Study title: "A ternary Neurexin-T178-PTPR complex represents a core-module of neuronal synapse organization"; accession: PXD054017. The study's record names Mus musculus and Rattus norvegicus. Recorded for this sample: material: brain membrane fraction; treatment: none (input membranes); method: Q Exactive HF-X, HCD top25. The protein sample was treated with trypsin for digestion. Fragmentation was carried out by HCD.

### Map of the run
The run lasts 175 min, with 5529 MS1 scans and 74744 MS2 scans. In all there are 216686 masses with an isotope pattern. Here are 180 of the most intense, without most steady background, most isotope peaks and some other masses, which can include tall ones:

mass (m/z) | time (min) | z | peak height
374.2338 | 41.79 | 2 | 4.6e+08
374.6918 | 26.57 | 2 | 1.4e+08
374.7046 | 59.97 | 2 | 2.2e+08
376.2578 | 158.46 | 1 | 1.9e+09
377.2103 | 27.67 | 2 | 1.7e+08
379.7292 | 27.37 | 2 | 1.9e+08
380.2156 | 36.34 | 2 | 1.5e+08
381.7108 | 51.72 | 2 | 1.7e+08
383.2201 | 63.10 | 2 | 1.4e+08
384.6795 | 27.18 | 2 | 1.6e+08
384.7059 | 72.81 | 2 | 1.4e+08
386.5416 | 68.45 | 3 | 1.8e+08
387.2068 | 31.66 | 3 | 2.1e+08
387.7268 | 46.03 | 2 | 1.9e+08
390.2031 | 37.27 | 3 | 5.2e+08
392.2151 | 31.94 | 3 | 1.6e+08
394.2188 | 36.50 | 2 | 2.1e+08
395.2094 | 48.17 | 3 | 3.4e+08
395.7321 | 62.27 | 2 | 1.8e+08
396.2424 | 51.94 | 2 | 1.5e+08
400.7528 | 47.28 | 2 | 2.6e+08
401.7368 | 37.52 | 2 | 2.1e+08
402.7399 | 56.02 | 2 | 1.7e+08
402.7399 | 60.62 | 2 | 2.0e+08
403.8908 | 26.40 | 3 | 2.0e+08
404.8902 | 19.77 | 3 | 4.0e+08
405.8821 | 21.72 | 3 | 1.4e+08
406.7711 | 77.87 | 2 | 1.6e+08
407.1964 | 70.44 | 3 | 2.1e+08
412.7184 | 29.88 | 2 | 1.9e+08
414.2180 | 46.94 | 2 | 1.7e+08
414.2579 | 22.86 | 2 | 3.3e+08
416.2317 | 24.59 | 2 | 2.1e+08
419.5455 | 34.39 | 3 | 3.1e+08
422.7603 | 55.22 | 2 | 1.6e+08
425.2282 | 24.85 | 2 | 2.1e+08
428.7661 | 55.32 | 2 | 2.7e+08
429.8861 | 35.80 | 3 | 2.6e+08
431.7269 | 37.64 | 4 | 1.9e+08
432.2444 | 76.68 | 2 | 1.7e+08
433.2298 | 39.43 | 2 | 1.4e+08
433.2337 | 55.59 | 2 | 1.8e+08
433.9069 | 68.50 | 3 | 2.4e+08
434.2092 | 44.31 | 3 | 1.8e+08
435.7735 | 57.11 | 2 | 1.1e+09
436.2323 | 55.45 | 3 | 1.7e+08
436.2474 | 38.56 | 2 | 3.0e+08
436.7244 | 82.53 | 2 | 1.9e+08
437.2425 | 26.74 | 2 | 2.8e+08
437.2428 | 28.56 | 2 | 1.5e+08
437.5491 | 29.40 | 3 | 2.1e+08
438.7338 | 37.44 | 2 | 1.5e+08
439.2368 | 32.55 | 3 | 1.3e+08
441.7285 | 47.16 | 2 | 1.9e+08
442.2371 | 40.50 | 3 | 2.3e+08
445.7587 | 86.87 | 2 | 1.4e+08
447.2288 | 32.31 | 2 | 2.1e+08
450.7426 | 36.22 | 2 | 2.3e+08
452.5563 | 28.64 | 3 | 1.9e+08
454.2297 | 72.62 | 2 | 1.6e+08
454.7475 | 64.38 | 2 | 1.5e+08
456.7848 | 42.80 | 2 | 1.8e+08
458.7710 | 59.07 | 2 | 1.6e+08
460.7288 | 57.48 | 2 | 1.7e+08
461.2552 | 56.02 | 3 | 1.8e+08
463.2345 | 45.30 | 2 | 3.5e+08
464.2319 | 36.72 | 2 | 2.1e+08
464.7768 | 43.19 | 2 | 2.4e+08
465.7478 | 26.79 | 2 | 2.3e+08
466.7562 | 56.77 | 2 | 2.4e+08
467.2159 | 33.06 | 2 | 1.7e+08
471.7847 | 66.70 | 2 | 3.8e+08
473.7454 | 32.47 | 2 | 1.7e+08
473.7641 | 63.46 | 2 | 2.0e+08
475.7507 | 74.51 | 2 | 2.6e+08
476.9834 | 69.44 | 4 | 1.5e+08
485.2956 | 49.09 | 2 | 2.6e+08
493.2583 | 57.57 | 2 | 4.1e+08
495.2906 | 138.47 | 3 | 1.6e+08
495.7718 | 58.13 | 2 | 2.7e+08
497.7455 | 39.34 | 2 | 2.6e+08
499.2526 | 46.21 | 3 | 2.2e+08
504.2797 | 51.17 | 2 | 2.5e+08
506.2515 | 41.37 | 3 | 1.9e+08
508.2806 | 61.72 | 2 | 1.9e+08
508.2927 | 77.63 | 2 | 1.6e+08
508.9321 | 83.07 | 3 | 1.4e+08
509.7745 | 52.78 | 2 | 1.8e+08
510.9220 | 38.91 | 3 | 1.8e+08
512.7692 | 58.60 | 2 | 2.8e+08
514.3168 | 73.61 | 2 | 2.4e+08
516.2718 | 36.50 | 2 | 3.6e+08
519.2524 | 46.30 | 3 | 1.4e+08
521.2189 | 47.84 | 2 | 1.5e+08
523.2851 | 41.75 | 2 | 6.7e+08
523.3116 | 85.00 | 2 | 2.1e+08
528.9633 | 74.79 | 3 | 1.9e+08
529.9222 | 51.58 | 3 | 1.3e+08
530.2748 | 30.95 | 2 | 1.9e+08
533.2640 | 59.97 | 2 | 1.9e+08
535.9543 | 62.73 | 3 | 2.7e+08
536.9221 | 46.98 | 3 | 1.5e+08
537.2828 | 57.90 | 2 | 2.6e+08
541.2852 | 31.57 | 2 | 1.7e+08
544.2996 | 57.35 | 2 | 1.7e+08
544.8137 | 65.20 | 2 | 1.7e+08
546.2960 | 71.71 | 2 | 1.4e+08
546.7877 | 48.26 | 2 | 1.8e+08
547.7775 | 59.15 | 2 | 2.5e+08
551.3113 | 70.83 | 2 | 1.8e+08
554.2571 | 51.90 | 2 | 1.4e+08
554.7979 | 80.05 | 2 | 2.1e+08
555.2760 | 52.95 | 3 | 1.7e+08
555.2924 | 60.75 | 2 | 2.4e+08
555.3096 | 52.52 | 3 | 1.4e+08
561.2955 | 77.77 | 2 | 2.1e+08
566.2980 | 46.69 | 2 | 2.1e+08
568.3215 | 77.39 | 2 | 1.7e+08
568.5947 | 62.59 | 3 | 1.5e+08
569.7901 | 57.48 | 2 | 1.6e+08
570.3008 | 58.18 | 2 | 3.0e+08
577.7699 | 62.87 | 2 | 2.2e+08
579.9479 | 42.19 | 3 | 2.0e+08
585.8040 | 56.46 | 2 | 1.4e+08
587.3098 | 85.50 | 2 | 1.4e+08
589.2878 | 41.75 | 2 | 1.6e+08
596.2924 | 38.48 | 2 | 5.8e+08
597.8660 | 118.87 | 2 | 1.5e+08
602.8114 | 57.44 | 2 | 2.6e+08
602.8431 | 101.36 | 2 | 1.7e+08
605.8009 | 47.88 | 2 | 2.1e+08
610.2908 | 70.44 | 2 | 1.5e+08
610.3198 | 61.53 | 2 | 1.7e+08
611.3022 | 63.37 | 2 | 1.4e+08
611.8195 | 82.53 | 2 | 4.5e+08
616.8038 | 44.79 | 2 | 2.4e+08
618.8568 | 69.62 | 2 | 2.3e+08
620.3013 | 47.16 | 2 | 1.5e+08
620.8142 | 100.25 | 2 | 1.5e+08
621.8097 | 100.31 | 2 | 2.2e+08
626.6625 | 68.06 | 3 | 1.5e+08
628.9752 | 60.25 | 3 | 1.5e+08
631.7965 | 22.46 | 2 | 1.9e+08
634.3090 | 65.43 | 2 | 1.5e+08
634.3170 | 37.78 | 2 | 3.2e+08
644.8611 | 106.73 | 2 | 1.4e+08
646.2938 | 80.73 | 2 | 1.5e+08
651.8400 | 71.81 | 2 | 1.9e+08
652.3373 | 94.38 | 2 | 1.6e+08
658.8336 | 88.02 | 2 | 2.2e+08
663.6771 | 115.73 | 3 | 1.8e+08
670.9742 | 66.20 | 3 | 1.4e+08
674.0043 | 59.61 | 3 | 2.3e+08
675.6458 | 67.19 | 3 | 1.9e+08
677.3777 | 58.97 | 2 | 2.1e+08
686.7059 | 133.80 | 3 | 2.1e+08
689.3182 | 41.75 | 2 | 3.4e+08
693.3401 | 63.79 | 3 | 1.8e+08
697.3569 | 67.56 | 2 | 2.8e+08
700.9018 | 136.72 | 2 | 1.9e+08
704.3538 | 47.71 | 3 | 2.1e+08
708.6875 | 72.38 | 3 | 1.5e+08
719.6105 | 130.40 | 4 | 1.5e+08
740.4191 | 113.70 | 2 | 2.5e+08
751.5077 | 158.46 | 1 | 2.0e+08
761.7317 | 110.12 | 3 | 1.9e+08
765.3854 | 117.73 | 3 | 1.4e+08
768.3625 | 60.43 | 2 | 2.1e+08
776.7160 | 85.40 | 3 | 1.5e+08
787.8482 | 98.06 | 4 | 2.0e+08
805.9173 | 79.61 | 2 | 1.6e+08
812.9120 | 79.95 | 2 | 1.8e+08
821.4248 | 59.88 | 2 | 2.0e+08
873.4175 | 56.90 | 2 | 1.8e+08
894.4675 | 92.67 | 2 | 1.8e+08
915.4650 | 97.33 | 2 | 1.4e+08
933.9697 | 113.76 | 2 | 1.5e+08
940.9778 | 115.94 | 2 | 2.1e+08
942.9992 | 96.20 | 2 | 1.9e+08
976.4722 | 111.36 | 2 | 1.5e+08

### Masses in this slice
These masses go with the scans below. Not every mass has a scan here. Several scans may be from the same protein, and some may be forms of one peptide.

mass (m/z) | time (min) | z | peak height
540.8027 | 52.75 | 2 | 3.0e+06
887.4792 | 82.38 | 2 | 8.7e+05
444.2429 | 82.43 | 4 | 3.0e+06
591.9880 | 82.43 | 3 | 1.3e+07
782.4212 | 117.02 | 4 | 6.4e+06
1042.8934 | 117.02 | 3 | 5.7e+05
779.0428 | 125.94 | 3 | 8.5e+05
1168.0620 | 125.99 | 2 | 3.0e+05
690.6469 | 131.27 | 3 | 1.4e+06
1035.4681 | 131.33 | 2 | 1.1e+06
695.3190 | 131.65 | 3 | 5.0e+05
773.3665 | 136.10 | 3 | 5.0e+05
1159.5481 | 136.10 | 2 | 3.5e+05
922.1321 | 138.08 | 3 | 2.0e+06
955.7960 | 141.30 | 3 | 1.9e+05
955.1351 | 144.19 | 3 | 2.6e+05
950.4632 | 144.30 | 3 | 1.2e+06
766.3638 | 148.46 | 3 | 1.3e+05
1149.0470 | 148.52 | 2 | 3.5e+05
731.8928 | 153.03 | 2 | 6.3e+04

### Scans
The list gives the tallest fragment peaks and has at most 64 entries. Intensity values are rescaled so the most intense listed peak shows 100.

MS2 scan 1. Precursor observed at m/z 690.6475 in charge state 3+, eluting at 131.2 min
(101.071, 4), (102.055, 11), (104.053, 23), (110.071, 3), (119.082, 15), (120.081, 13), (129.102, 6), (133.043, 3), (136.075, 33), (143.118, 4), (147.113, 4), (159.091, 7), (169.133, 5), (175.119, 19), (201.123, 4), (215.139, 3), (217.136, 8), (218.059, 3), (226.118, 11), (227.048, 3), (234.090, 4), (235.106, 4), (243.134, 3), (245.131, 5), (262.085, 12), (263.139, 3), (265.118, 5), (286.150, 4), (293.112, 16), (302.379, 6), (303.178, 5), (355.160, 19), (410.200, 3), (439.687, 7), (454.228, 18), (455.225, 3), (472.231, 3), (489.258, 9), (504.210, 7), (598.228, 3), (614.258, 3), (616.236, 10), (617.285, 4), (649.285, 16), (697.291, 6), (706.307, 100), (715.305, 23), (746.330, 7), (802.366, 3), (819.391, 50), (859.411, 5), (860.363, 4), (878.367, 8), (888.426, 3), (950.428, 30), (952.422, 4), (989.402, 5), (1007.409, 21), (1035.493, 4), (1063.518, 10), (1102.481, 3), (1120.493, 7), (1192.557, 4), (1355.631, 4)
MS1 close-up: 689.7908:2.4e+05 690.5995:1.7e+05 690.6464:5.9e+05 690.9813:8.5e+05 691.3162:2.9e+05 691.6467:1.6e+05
Match: TC[Carbamidomethyl]PQEVYELMLGC[Carbamidomethyl]WQR (very high)
From: BDNF/NT-3 growth factors receptor (Ntrk2, P15209)
Fragment matches:
m/z 101.071: imm. Q
m/z 102.055: imm. E
m/z 104.053: imm. M
m/z 133.043: imm. C(cam)
m/z 136.075: imm. Y
m/z 159.091: imm. W
m/z 175.119: y1
m/z 215.139: internal EL-CO
m/z 218.059: internal GC[Carbamidomethyl]
m/z 226.118: internal PQ
m/z 234.090: a2
m/z 243.134: internal EL
m/z 245.131: y3^2+
m/z 262.085: b2
m/z 263.139: internal VY
m/z 265.118: internal YE-CO
m/z 286.150: y2-NH3
m/z 293.112: internal YE
m/z 303.178: y2
m/z 355.160: internal PQE
m/z 410.200: y6^2+
m/z 454.228: internal PQEV
m/z 455.225: internal PQEV isotope
m/z 472.231: y3-NH3
m/z 489.258: y3
m/z 598.228: b5-H2O
m/z 616.236: b5
m/z 617.285: internal PQEVY
m/z 649.285: y4
m/z 697.291: b6-H2O
m/z 706.307: y5
m/z 715.305: b6
m/z 746.330: internal PQEVYE
m/z 802.366: y6-NH3
m/z 819.391: y6
m/z 860.363: b7-H2O
m/z 878.367: b7
m/z 950.428: y7
m/z 989.402: b8-H2O
m/z 1007.409: b8
m/z 1063.518: y8
m/z 1102.481: b9-H2O
m/z 1120.493: b9
m/z 1192.557: y9
m/z 1355.631: y10

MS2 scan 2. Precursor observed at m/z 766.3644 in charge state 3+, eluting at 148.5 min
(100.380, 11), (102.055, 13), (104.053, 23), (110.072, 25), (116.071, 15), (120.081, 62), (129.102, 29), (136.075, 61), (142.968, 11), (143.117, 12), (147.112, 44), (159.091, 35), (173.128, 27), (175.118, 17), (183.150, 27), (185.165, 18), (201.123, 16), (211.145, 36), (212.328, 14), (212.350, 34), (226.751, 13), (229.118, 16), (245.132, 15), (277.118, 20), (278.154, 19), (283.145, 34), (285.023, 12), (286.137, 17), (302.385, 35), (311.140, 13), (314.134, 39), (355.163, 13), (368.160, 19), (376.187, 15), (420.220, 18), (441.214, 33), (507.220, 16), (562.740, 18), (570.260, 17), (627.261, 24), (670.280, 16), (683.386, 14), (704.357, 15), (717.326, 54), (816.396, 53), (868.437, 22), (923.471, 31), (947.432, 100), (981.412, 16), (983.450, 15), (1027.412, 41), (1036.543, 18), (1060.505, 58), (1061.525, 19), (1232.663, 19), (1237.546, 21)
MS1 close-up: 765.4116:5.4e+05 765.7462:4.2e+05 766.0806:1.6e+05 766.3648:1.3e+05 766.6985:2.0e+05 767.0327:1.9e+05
Match: FYGVC[Carbamidomethyl]VEGDPLIMVFEYMK (very high)
From: BDNF/NT-3 growth factors receptor (Ntrk2, P15209)
Fragment matches:
m/z 102.055: imm. E
m/z 104.053: imm. M
m/z 120.081: imm. F
m/z 129.102: y1-H2O
m/z 136.075: imm. Y
m/z 147.112: y1
m/z 183.150: internal PL-CO
m/z 201.123: internal VE-CO
m/z 211.145: internal PL
m/z 229.118: internal VE
m/z 245.132: internal IM
m/z 277.118: y4-NH3^2+
m/z 278.154: y2
m/z 283.145: a2
m/z 286.137: internal VEG
m/z 311.140: b2
m/z 368.160: b3
m/z 376.187: internal VFE
m/z 441.214: y3
m/z 507.220: internal MVFE
m/z 570.260: y4
m/z 627.261: b5
m/z 717.326: y5
m/z 816.396: y6
m/z 947.432: y7
m/z 1027.412: b9
m/z 1060.505: y8
m/z 1061.525: y8 isotope
m/z 1237.546: b11

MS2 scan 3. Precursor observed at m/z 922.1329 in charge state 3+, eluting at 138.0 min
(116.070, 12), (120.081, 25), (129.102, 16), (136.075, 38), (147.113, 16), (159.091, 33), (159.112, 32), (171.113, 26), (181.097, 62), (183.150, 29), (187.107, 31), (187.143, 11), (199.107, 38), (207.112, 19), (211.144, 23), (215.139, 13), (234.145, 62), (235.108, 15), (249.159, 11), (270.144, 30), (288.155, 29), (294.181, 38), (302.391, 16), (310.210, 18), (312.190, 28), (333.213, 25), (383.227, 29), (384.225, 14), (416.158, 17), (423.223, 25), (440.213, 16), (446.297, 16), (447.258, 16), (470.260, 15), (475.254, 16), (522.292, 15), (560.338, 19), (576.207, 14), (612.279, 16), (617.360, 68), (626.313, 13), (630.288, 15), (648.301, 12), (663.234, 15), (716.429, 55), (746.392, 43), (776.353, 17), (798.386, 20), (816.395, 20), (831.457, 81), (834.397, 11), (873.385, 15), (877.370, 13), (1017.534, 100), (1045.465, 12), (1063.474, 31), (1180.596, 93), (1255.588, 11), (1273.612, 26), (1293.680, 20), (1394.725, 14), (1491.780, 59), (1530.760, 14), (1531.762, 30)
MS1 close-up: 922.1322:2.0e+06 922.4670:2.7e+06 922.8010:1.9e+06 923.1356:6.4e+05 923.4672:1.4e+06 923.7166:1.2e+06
Match: SVTISC[Carbamidomethyl]SVGGDPLPTLYWDVGNLVSK (low); else SVTLSC[Carbamidomethyl]SVGGDPLPTLYWDVGNLVSK (low)
The I/L forms fit the peaks equally well.
From: BDNF/NT-3 growth factors receptor (Ntrk2, P15209)
Fragment matches under the best match:
m/z 129.102: y1-H2O
m/z 136.075: imm. Y
m/z 147.113: y1
m/z 159.091: imm. W
m/z 159.112: a2
m/z 171.113: internal PT-CO
m/z 181.097: internal PT-H2O
m/z 183.150: internal PL-CO
m/z 187.107: b2
m/z 199.107: internal PT
m/z 211.144: internal PL
m/z 215.139: y4-NH3^2+
m/z 234.145: y2
m/z 270.144: b3-H2O
m/z 288.155: b3
m/z 294.181: internal LPT-H2O
m/z 312.190: internal LPT
m/z 333.213: y3
m/z 383.227: b4-H2O
m/z 384.225: internal VGNL
m/z 423.223: internal DPLP
m/z 446.297: y4
m/z 470.260: b5-H2O
m/z 475.254: internal PTLY
m/z 560.338: y5
m/z 617.360: y6
m/z 630.288: b6-H2O
m/z 648.301: b6
m/z 716.429: y7
m/z 746.392: y13^2+
m/z 776.353: internal PTLYWD
m/z 816.395: b8-H2O
m/z 831.457: y8
m/z 834.397: b8
m/z 1017.534: y9
m/z 1045.465: b11-H2O
m/z 1063.474: b11
m/z 1180.596: y10
m/z 1255.588: b13-H2O
m/z 1273.612: b13
m/z 1293.680: y11
m/z 1394.725: y12
m/z 1491.780: y13

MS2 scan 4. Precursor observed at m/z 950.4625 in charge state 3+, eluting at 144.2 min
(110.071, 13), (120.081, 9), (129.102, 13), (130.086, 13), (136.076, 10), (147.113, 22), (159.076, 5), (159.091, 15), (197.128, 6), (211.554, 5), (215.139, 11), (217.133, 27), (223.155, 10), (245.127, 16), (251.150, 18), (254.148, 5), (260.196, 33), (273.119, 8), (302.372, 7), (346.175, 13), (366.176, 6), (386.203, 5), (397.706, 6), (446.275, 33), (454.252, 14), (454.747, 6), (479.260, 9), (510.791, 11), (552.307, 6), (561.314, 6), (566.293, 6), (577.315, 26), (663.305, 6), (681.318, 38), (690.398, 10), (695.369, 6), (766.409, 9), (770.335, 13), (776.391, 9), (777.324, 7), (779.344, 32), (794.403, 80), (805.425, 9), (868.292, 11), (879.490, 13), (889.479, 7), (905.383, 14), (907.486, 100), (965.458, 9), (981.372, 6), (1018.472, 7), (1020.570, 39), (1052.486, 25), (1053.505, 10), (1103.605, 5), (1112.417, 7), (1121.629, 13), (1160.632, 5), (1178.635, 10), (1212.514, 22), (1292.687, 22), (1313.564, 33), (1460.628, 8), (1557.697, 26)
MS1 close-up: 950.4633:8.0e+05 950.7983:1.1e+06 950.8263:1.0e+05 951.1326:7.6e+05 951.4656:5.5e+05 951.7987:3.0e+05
Match: HLDLSDLILTGNPFTC[Carbamidomethyl]SC[Carbamidomethyl]DIMWLK (very high)
From: BDNF/NT-3 growth factors receptor (Ntrk2, P15209)
Fragment matches:
m/z 110.071: imm. H
m/z 120.081: imm. F
m/z 129.102: y1-H2O
m/z 130.086: y1-NH3
m/z 147.113: y1
m/z 159.076: internal TG
m/z 159.091: imm. W
m/z 197.128: internal LT-H2O
m/z 215.139: internal LT
m/z 217.133: internal PF-CO
m/z 223.155: a2
m/z 245.127: internal PF
m/z 251.150: b2
m/z 260.196: y2
m/z 273.119: internal TGN
m/z 346.175: internal PFT
m/z 366.176: b3
m/z 386.203: internal LTGN
m/z 397.706: b7^2+
m/z 446.275: y3
m/z 454.252: b8^2+
m/z 454.747: b8^2+ isotope
m/z 479.260: b4
m/z 510.791: b9^2+
m/z 552.307: b10-H2O^2+
m/z 561.314: b10^2+
m/z 566.293: b5
m/z 577.315: y4
m/z 663.305: b6-H2O
m/z 681.318: b6
m/z 690.398: y5
m/z 695.369: b13^2+
m/z 766.409: a7
m/z 770.335: y12-H2O^2+
m/z 776.391: b7-H2O
m/z 779.344: y12^2+
m/z 794.403: b7
m/z 805.425: y6
m/z 879.490: a8
m/z 889.479: b8-H2O
m/z 907.486: b8
m/z 965.458: y7
m/z 1020.570: b9
m/z 1052.486: y8
m/z 1053.505: y8 isotope
m/z 1103.605: b10-H2O
m/z 1121.629: b10
m/z 1160.632: b11-H2O
m/z 1178.635: b11
m/z 1212.514: y9
m/z 1292.687: b12
m/z 1313.564: y10
m/z 1460.628: y11
m/z 1557.697: y12

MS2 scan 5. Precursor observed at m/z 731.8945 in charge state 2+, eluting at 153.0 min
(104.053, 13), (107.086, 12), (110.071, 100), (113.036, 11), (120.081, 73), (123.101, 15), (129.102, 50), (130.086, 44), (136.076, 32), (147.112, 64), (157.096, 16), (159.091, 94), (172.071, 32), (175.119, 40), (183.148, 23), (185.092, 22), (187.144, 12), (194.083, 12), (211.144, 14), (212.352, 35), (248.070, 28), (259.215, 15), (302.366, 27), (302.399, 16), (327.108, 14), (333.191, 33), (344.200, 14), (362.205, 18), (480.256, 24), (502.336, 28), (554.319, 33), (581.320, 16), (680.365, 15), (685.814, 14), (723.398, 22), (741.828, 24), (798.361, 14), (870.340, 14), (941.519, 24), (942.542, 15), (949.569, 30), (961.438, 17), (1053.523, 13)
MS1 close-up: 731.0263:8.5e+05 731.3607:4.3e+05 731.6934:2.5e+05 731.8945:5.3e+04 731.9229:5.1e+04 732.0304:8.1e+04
Match: unassigned

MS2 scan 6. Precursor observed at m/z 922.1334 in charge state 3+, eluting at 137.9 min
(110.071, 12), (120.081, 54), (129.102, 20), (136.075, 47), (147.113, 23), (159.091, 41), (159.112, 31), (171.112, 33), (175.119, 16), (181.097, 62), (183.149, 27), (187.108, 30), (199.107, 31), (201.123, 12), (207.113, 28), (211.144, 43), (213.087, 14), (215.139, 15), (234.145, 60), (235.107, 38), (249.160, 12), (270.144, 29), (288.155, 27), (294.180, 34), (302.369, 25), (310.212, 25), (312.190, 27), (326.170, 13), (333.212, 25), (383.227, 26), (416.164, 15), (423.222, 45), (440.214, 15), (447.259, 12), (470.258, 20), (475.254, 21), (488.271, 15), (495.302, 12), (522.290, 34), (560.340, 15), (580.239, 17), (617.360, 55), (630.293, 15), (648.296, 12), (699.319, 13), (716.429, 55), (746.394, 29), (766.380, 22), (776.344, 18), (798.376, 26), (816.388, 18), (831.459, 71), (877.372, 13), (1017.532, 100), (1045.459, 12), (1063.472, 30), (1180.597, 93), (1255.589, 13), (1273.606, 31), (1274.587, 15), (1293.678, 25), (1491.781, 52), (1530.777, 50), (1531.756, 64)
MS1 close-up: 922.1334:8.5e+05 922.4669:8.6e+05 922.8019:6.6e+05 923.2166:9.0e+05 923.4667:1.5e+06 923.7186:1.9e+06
Match: SVTISC[Carbamidomethyl]SVGGDPLPTLYWDVGNLVSK (low); else SVTLSC[Carbamidomethyl]SVGGDPLPTLYWDVGNLVSK (low)
The I/L forms fit the peaks equally well.
From: BDNF/NT-3 growth factors receptor (Ntrk2, P15209)
Fragment matches under the best match:
m/z 129.102: y1-H2O
m/z 136.075: imm. Y
m/z 147.113: y1
m/z 159.091: imm. W
m/z 159.112: a2
m/z 171.112: internal PT-CO
m/z 181.097: internal PT-H2O
m/z 183.149: internal PL-CO
m/z 187.108: b2
m/z 199.107: internal PT
m/z 201.123: internal VT
m/z 211.144: internal PL
m/z 213.087: internal DP
m/z 215.139: y4-NH3^2+
m/z 234.145: y2
m/z 270.144: b3-H2O
m/z 288.155: b3
m/z 294.180: internal LPT-H2O
m/z 312.190: internal LPT
m/z 326.170: internal DPL
m/z 333.212: y3
m/z 383.227: b4-H2O
m/z 423.222: internal DPLP
m/z 470.258: b5-H2O
m/z 475.254: internal PTLY
m/z 488.271: b5
m/z 560.340: y5
m/z 617.360: y6
m/z 630.293: b6-H2O
m/z 648.296: b6
m/z 716.429: y7
m/z 746.394: y13^2+
m/z 816.388: b8-H2O
m/z 831.459: y8
m/z 1017.532: y9
m/z 1045.459: b11-H2O
m/z 1063.472: b11
m/z 1180.597: y10
m/z 1255.589: b13-H2O
m/z 1273.606: b13
m/z 1293.678: y11
m/z 1491.781: y13

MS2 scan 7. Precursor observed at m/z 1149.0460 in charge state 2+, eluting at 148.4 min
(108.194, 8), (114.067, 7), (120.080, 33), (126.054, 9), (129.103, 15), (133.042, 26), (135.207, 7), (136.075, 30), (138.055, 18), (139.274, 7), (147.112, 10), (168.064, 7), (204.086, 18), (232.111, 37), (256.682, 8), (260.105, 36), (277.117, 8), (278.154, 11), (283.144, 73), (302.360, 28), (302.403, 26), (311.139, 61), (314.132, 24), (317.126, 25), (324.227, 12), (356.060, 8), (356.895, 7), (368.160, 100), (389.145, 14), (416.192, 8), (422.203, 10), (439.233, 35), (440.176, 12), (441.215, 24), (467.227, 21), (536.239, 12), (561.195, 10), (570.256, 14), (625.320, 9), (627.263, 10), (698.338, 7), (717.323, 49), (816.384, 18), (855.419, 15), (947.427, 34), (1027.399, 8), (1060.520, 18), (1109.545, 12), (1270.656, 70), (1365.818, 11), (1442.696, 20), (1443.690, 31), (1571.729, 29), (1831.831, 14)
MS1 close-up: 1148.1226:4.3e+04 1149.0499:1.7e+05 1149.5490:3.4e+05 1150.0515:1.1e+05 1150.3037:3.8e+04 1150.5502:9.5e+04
Same neutral mass as scan 2, in a different charge state and at about the same time. The peaks in common include that scan's y1, y2, y3, y4, y5, y6, y7 and y8.
Match: FYGVC[Carbamidomethyl]VEGDPLIMVFEYMK (high)
From: BDNF/NT-3 growth factors receptor (Ntrk2, P15209)
Fragment matches:
m/z 120.080: imm. F
m/z 129.103: y1-H2O
m/z 133.042: imm. C(cam)
m/z 136.075: imm. Y
m/z 147.112: y1
m/z 232.111: internal VC[Carbamidomethyl]-CO
m/z 260.105: internal VC[Carbamidomethyl]
m/z 277.117: internal FE
m/z 278.154: y2
m/z 283.144: a2
m/z 311.139: b2
m/z 317.126: internal GVC[Carbamidomethyl]
m/z 324.227: internal PLI
m/z 368.160: b3
m/z 389.145: internal C[Carbamidomethyl]VE
m/z 416.192: internal GVC[Carbamidomethyl]V
m/z 439.233: a4
m/z 440.176: internal FEY
m/z 441.215: y3
m/z 467.227: b4
m/z 570.256: y4
m/z 627.263: b5
m/z 717.323: y5
m/z 816.384: y6
m/z 947.427: y7
m/z 1027.399: b9
m/z 1060.520: y8
m/z 1270.656: y10
m/z 1442.696: y12
m/z 1443.690: y12 isotope
m/z 1571.729: y13

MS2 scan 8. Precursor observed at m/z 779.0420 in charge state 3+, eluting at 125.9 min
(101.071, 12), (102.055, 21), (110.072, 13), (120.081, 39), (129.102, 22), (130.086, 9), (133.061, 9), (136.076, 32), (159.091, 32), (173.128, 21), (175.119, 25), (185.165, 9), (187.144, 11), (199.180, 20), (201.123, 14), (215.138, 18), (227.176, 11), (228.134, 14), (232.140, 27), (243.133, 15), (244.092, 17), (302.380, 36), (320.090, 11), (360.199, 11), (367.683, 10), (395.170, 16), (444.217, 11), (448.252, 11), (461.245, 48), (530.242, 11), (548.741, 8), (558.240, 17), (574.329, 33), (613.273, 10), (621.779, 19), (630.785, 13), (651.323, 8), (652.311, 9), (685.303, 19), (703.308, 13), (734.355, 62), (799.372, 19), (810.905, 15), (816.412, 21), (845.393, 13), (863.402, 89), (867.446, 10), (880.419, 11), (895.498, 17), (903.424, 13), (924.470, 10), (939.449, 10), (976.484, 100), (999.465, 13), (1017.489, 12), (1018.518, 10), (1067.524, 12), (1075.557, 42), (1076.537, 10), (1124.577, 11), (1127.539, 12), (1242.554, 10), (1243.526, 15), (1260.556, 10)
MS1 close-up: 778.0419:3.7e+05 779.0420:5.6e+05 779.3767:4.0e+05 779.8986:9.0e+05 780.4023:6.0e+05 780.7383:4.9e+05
Match: QPWYQLSNNEVIEC[Carbamidomethyl]ITQGR (very high)
From: BDNF/NT-3 growth factors receptor (Ntrk2, P15209)
Fragment matches:
m/z 101.071: a1
m/z 102.055: imm. E
m/z 136.076: imm. Y
m/z 159.091: imm. W
m/z 173.128: internal LS-CO
m/z 175.119: y1
m/z 187.144: internal IT-CO
m/z 201.123: internal LS
m/z 215.138: internal IT
m/z 232.140: y2
m/z 243.133: internal IE
m/z 244.092: internal NE
m/z 360.199: y3
m/z 367.683: y6^2+
m/z 395.170: b3-NH3
m/z 444.217: y4-NH3
m/z 461.245: y4
m/z 558.240: b4-NH3
m/z 574.329: y5
m/z 685.303: b5-H2O
m/z 703.308: b5
m/z 734.355: y6
m/z 799.372: b6-NH3
m/z 816.412: b6
m/z 845.393: y7-H2O
m/z 863.402: y7
m/z 903.424: b7
m/z 976.484: y8
m/z 999.465: b8-H2O
m/z 1017.489: b8
m/z 1075.557: y9
m/z 1242.554: b10-H2O
m/z 1243.526: b10-NH3
m/z 1260.556: b10

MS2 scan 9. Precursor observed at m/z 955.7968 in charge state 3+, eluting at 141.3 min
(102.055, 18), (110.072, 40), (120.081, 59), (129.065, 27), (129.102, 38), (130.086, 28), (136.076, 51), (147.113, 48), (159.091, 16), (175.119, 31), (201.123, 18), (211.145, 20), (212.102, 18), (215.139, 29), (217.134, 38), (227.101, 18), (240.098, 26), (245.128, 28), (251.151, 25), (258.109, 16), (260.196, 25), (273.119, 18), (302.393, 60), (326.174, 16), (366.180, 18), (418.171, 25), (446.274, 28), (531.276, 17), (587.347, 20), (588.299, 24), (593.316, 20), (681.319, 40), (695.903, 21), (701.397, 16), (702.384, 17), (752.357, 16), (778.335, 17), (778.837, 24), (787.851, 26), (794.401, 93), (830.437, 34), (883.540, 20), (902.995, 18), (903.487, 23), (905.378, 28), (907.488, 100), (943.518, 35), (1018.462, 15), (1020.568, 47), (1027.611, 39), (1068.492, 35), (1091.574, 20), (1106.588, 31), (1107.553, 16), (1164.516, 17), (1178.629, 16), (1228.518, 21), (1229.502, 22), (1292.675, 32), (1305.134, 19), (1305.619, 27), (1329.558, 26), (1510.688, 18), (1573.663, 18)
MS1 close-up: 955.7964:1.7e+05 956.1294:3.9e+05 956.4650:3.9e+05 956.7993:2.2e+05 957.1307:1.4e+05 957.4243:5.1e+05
Compared with scan 4, the neutral mass is about 16.00 Da heavier. Shared peaks include scan 4's b7, b8, b9, b11, b12, y1, y2 and y3. Moved by the same mass: that scan's y4 to 593.316, y8 to 1068.492, y9 to 1228.518, y10 to 1329.558.
Match: HLDLSDLILTGNPFTC[Carbamidomethyl]SC[Carbamidomethyl]DIM[Oxidation]WLK (very high)
From: BDNF/NT-3 growth factors receptor (Ntrk2, P15209)
Fragment matches:
m/z 110.072: imm. H
m/z 120.081: imm. F
m/z 129.102: y1-H2O
m/z 130.086: y1-NH3
m/z 147.113: y1
m/z 159.091: imm. W
m/z 201.123: internal LS
m/z 212.102: internal NP
m/z 215.139: internal LT
m/z 217.134: internal PF-CO
m/z 245.128: internal PF
m/z 251.151: b2
m/z 260.196: y2
m/z 273.119: internal TGN
m/z 366.180: b3
m/z 446.274: y3
m/z 593.316: y4
m/z 681.319: b6
m/z 778.335: y12-H2O^2+
m/z 778.837: y12-NH3^2+
m/z 794.401: b7
m/z 907.488: b8
m/z 1020.568: b9
m/z 1068.492: y8
m/z 1164.516: y9-CH4SO
m/z 1178.629: b11
m/z 1228.518: y9
m/z 1229.502: y9 isotope
m/z 1292.675: b12
m/z 1329.558: y10
m/z 1573.663: y12

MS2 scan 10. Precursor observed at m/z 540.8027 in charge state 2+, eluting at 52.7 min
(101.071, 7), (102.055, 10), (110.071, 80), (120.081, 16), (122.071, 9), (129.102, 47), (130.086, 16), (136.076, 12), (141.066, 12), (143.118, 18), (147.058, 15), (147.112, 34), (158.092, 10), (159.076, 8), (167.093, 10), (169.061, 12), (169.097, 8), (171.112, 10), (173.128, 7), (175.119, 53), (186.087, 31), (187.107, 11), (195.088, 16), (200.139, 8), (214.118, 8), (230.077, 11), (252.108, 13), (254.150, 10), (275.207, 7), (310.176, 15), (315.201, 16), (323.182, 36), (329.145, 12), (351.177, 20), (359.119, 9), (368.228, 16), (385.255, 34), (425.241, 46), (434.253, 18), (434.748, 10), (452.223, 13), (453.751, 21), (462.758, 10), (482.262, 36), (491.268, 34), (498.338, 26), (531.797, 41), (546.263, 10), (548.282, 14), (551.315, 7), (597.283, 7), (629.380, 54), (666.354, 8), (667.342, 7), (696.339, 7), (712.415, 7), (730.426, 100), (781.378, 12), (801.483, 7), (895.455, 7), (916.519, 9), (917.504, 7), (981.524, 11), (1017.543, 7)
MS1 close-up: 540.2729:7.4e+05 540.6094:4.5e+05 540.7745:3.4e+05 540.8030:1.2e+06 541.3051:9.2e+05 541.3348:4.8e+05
Match: VGGHTMLPIR (very high)
From: BDNF/NT-3 growth factors receptor (Ntrk2, P15209) (or a close relative)
Fragment matches:
m/z 110.071: imm. H
m/z 129.102: a2
m/z 158.092: y1-NH3
m/z 167.093: internal GH-CO
m/z 175.119: y1
m/z 195.088: internal GH
m/z 214.118: b3
m/z 252.108: internal GGH
m/z 323.182: a4
m/z 351.177: b4
m/z 368.228: y3-NH3
m/z 385.255: y3
m/z 425.241: y7-H2O^2+
m/z 452.223: b5
m/z 453.751: b9^2+
m/z 462.758: y8^2+
m/z 482.262: y9-H2O^2+
m/z 491.268: y9^2+
m/z 498.338: y4
m/z 531.797: precursor-H2O^2+
m/z 629.380: y5
m/z 712.415: y6-H2O
m/z 730.426: y6
m/z 981.524: y9

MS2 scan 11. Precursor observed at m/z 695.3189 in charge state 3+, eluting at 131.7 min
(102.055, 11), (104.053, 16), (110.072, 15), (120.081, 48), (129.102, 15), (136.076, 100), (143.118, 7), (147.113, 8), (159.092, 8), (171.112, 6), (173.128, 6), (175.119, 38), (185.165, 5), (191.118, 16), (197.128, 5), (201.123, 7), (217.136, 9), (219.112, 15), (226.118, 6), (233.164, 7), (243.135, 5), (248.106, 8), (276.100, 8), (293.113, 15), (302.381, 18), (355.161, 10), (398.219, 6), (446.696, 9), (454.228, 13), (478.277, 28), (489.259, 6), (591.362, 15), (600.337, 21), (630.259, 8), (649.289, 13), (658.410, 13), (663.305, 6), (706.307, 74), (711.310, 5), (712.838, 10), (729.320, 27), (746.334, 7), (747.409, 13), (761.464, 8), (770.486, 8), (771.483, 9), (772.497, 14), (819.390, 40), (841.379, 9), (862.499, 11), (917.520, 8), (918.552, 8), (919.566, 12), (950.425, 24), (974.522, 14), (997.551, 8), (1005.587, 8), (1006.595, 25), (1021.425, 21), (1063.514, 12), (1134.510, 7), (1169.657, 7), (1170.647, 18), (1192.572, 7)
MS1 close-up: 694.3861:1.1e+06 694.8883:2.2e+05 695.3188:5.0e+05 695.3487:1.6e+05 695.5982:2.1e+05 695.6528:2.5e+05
Compared with scan 1, the neutral mass is about 14.01 Da heavier. Recurring here: scan 1's y1, y3, y4, y5, y6, y7, y8 and y9. Shifted by that mass: that scan's b5 to 630.259, b6 to 729.320, b8 to 1021.425, b9 to 1134.510.
Match: TC[Carbamidomethyl]PQE[Methyl]VYELMLGC[Carbamidomethyl]WQR (moderate)
From: BDNF/NT-3 growth factors receptor (Ntrk2, P15209), if the peptide is right
Fragment matches:
m/z 102.055: imm. E
m/z 104.053: imm. M
m/z 136.076: imm. Y
m/z 143.118: internal LG-CO
m/z 159.092: imm. W
m/z 171.112: internal LG
m/z 175.119: y1
m/z 226.118: internal PQ
m/z 243.135: internal E[Methyl]V
m/z 293.113: internal YE
m/z 489.259: y3
m/z 630.259: b5
m/z 649.289: y4
m/z 706.307: y5
m/z 711.310: b6-H2O
m/z 729.320: b6
m/z 819.390: y6
m/z 950.425: y7
m/z 1021.425: b8
m/z 1063.514: y8
m/z 1134.510: b9
m/z 1192.572: y9

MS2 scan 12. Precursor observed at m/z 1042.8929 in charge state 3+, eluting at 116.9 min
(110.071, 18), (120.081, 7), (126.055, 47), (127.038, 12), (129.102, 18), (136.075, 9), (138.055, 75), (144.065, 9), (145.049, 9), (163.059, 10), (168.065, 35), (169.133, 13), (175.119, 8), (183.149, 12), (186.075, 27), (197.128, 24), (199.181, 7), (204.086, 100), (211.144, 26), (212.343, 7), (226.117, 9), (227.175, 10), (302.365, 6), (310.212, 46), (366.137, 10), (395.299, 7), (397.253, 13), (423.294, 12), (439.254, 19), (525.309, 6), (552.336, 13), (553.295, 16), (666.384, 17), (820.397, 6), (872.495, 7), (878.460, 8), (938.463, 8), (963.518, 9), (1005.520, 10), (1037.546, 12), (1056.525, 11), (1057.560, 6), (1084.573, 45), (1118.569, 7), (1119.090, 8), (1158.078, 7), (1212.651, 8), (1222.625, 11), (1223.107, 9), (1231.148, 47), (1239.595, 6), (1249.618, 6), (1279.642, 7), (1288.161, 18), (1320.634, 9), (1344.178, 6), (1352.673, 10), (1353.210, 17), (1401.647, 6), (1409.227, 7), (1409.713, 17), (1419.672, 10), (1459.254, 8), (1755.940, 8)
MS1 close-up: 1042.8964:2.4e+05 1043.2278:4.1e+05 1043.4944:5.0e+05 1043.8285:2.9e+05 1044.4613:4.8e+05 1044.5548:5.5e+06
Match: IPVIENPQYFGITNSQLKPDTFVQHIK (very high)
From: BDNF/NT-3 growth factors receptor (Ntrk2, P15209)
Fragment matches:
m/z 110.071: imm. H
m/z 120.081: imm. F
m/z 129.102: y1-H2O
m/z 136.075: imm. Y
m/z 183.149: a2
m/z 211.144: b2
m/z 310.212: b3
m/z 395.299: a4
m/z 397.253: y3
m/z 423.294: b4
m/z 439.254: internal PVIE
m/z 525.309: y4
m/z 552.336: b5
m/z 553.295: internal PVIEN
m/z 666.384: b6
m/z 872.495: y7
m/z 878.460: y15^2+
m/z 963.518: y17^2+
m/z 1037.546: b9-NH3
m/z 1084.573: y9
m/z 1118.569: y19^2+
m/z 1119.090: b20-H2O^2+
m/z 1212.651: y10
m/z 1222.625: y21-NH3^2+
m/z 1223.107: y21-NH3^2+ isotope
m/z 1231.148: y21^2+
m/z 1279.642: y22-NH3^2+
m/z 1288.161: y22^2+
m/z 1344.178: y23-NH3^2+
m/z 1352.673: y23^2+
m/z 1409.227: y24^2+
m/z 1409.713: y24^2+ isotope
m/z 1755.940: y15

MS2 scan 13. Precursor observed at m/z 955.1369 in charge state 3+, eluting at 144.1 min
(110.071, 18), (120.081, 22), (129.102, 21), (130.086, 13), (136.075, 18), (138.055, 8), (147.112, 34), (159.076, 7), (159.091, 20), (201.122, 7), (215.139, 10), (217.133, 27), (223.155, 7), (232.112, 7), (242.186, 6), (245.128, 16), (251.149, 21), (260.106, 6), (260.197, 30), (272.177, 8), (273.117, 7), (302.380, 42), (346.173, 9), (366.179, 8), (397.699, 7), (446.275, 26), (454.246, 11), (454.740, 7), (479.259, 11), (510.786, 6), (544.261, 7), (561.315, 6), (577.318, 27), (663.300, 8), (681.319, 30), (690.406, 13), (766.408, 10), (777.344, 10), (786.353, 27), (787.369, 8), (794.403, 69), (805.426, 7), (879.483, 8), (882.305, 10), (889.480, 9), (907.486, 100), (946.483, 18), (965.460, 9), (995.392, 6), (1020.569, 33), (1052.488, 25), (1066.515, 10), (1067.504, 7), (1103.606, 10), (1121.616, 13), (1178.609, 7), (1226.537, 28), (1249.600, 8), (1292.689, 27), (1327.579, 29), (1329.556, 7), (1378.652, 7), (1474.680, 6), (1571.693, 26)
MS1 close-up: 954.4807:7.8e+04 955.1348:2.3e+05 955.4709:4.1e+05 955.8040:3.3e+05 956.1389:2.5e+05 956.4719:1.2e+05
Against scan 4, this peptide measures about 14.02 Da heavier. The peaks in common include scan 4's y1, y2, y3, y4, y5, y6, y7 and y8. Moved by the same mass, divided by the ion's charge: that scan's y9 to 1226.537, y10 to 1327.579, y12 to 1571.693, y12^2+ to 786.353.
Match: HLDLSDLILTGNPFTC[Propionamide]SC[Carbamidomethyl]DIMWLK (high)
From: BDNF/NT-3 growth factors receptor (Ntrk2, P15209)
Fragment matches:
m/z 110.071: imm. H
m/z 120.081: imm. F
m/z 129.102: y1-H2O
m/z 130.086: y1-NH3
m/z 147.112: y1
m/z 159.076: internal TG
m/z 159.091: imm. W
m/z 201.122: internal LS
m/z 215.139: internal LT
m/z 217.133: internal PF-CO
m/z 223.155: a2
m/z 242.186: y2-H2O
m/z 245.128: internal PF
m/z 251.149: b2
m/z 260.197: y2
m/z 273.117: internal TGN
m/z 346.173: internal PFT
m/z 366.179: b3
m/z 397.699: b7^2+
m/z 446.275: y3
m/z 454.246: b8^2+
m/z 454.740: b8^2+ isotope
m/z 479.259: b4
m/z 510.786: b9^2+
m/z 561.315: b10^2+
m/z 577.318: y4
m/z 663.300: b6-H2O
m/z 681.319: b6
m/z 690.406: y5
m/z 766.408: a7
m/z 777.344: y12-H2O^2+
m/z 786.353: y12^2+
m/z 794.403: b7
m/z 805.426: y6
m/z 879.483: a8
m/z 889.480: b8-H2O
m/z 907.486: b8
m/z 965.460: y7
m/z 1020.569: b9
m/z 1052.488: y8
m/z 1103.606: b10-H2O
m/z 1121.616: b10
m/z 1226.537: y9
m/z 1249.600: y21^2+
m/z 1292.689: b12
m/z 1327.579: y10
m/z 1571.693: y12

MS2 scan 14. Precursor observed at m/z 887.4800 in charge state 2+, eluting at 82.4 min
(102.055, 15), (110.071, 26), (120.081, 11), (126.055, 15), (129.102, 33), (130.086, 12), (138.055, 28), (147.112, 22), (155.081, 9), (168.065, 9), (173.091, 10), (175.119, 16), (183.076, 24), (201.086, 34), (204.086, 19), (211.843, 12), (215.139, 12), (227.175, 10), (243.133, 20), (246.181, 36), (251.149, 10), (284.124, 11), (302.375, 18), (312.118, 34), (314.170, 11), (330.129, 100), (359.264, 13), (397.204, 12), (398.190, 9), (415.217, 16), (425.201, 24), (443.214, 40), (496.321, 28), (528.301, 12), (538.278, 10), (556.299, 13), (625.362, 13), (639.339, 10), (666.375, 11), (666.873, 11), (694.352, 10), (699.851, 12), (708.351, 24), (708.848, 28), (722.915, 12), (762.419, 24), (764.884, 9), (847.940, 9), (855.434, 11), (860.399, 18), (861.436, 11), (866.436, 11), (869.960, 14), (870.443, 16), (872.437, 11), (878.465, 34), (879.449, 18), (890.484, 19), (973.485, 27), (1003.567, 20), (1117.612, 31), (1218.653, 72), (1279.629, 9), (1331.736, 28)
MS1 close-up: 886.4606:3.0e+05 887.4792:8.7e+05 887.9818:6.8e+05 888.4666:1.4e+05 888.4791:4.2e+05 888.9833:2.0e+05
Match: EAELLTNLQHEHIVK (very high)
From: BDNF/NT-3 growth factors receptor (Ntrk2, P15209) (or a close relative)
Fragment matches:
m/z 102.055: a1
m/z 110.071: imm. H
m/z 129.102: y1-H2O
m/z 130.086: y1-NH3
m/z 147.112: y1
m/z 173.091: a2
m/z 183.076: b2-H2O
m/z 201.086: b2
m/z 215.139: internal LT
m/z 227.175: internal LL
m/z 243.133: internal EL
m/z 246.181: y2
m/z 251.149: internal HI
m/z 312.118: b3-H2O
m/z 314.170: internal AEL
m/z 330.129: b3
m/z 359.264: y3
m/z 415.217: a4
m/z 425.201: b4-H2O
m/z 443.214: b4
m/z 496.321: y4
m/z 528.301: a5
m/z 538.278: b5-H2O
m/z 556.299: b5
m/z 625.362: y5
m/z 639.339: b6-H2O
m/z 666.375: y11^2+
m/z 666.873: y11^2+ isotope
m/z 708.351: b12^2+
m/z 708.848: b12^2+ isotope
m/z 722.915: y12^2+
m/z 762.419: y6
m/z 764.884: b13^2+
m/z 878.465: precursor-H2O^2+
m/z 890.484: y7
m/z 1003.567: y8
m/z 1117.612: y9
m/z 1218.653: y10
m/z 1331.736: y11

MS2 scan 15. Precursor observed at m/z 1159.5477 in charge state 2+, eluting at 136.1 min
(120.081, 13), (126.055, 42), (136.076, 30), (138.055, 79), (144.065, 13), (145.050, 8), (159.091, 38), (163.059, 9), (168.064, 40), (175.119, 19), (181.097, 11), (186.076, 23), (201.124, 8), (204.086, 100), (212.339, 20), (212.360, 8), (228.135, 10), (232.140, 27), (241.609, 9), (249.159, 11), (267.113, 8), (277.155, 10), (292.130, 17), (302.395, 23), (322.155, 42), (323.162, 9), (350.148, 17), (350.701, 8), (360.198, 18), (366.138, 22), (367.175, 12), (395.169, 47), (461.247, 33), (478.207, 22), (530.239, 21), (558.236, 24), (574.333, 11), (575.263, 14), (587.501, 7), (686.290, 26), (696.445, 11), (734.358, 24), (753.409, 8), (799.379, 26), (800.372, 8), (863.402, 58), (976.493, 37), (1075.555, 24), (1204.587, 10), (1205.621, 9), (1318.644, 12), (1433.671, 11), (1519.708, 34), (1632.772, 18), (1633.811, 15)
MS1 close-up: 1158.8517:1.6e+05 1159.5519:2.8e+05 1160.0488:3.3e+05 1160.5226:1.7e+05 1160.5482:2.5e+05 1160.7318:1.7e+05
Compared with scan 8, the neutral mass is about 17.02 Da lighter. Recurring here: scan 8's y2, y3, y4, y5, y6, y7, y8 and y9. Shifted by that mass: that scan's b5 to 686.290, b6 to 799.379.
Match: [Gln->pyro-Glu]-QPWYQLSNNEVIEC[Carbamidomethyl]ITQGR (very high)
From: BDNF/NT-3 growth factors receptor (Ntrk2, P15209)
Fragment matches:
m/z 136.076: imm. Y
m/z 159.091: imm. W
m/z 175.119: y1
m/z 181.097: a2
m/z 201.124: internal LS
m/z 232.140: y2
m/z 292.130: internal YQ
m/z 322.155: internal WY-CO
m/z 323.162: internal WY-CO isotope
m/z 350.148: internal WY
m/z 360.198: y3
m/z 367.175: a3
m/z 395.169: b3
m/z 461.247: y4
m/z 478.207: internal WYQ
m/z 530.239: a4
m/z 558.236: b4
m/z 574.333: y5
m/z 575.263: internal PWYQ
m/z 686.290: b5
m/z 734.358: y6
m/z 799.379: b6
m/z 800.372: b6 isotope
m/z 863.402: y7
m/z 976.493: y8
m/z 1075.555: y9
m/z 1204.587: y10
m/z 1318.644: y11
m/z 1519.708: y13
m/z 1632.772: y14

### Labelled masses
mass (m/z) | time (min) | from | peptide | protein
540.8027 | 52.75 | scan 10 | VGGHTMLPIR | Ntrk2 (or a close relative)
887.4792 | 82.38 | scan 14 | EAELLTNLQHEHIVK | Ntrk2 (or a close relative)
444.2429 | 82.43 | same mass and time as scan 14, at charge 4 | EAELLTNLQHEHIVK | Ntrk2 (or a close relative)
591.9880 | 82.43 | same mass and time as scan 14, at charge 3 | EAELLTNLQHEHIVK | Ntrk2 (or a close relative)
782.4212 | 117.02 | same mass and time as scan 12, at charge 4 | IPVIENPQYFGITNSQLKPDTFVQHIK | Ntrk2
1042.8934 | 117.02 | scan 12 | IPVIENPQYFGITNSQLKPDTFVQHIK | Ntrk2
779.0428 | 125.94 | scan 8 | QPWYQLSNNEVIEC[Carbamidomethyl]ITQGR | Ntrk2
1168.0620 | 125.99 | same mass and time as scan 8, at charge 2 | QPWYQLSNNEVIEC[Carbamidomethyl]ITQGR | Ntrk2
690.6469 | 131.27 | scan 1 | TC[Carbamidomethyl]PQEVYELMLGC[Carbamidomethyl]WQR | Ntrk2
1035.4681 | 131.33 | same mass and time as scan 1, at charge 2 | TC[Carbamidomethyl]PQEVYELMLGC[Carbamidomethyl]WQR | Ntrk2
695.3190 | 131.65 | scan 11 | TC[Carbamidomethyl]PQE[Methyl]VYELMLGC[Carbamidomethyl]WQR (uncertain) | Ntrk2, if the peptide is right
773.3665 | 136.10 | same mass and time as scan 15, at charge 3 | [Gln->pyro-Glu]-QPWYQLSNNEVIEC[Carbamidomethyl]ITQGR | Ntrk2
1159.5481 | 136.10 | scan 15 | [Gln->pyro-Glu]-QPWYQLSNNEVIEC[Carbamidomethyl]ITQGR | Ntrk2
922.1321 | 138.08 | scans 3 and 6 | SVTISC[Carbamidomethyl]SVGGDPLPTLYWDVGNLVSK (I or L uncertain) | Ntrk2
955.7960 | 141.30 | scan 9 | HLDLSDLILTGNPFTC[Carbamidomethyl]SC[Carbamidomethyl]DIM[Oxidation]WLK | Ntrk2
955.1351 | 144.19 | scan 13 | HLDLSDLILTGNPFTC[Propionamide]SC[Carbamidomethyl]DIMWLK | Ntrk2
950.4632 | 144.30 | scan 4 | HLDLSDLILTGNPFTC[Carbamidomethyl]SC[Carbamidomethyl]DIMWLK | Ntrk2
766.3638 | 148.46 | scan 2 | FYGVC[Carbamidomethyl]VEGDPLIMVFEYMK | Ntrk2
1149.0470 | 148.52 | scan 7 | FYGVC[Carbamidomethyl]VEGDPLIMVFEYMK | Ntrk2
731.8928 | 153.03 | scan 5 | unknown | -

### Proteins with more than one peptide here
- Scans 1, 2, 3, 4, 6, 7, 8, 9, 10, 12, 13, 14 and 15: 8 peptides of BDNF/NT-3 growth factors receptor (Ntrk2, P15209). These scans cover residues 137-160, 213-238, 507-533, 587-620, 708-717, 751-769 and 776-791 of its 821 residues. 2 of the peptides could also come from a close relative. Scan 11 may belong here too.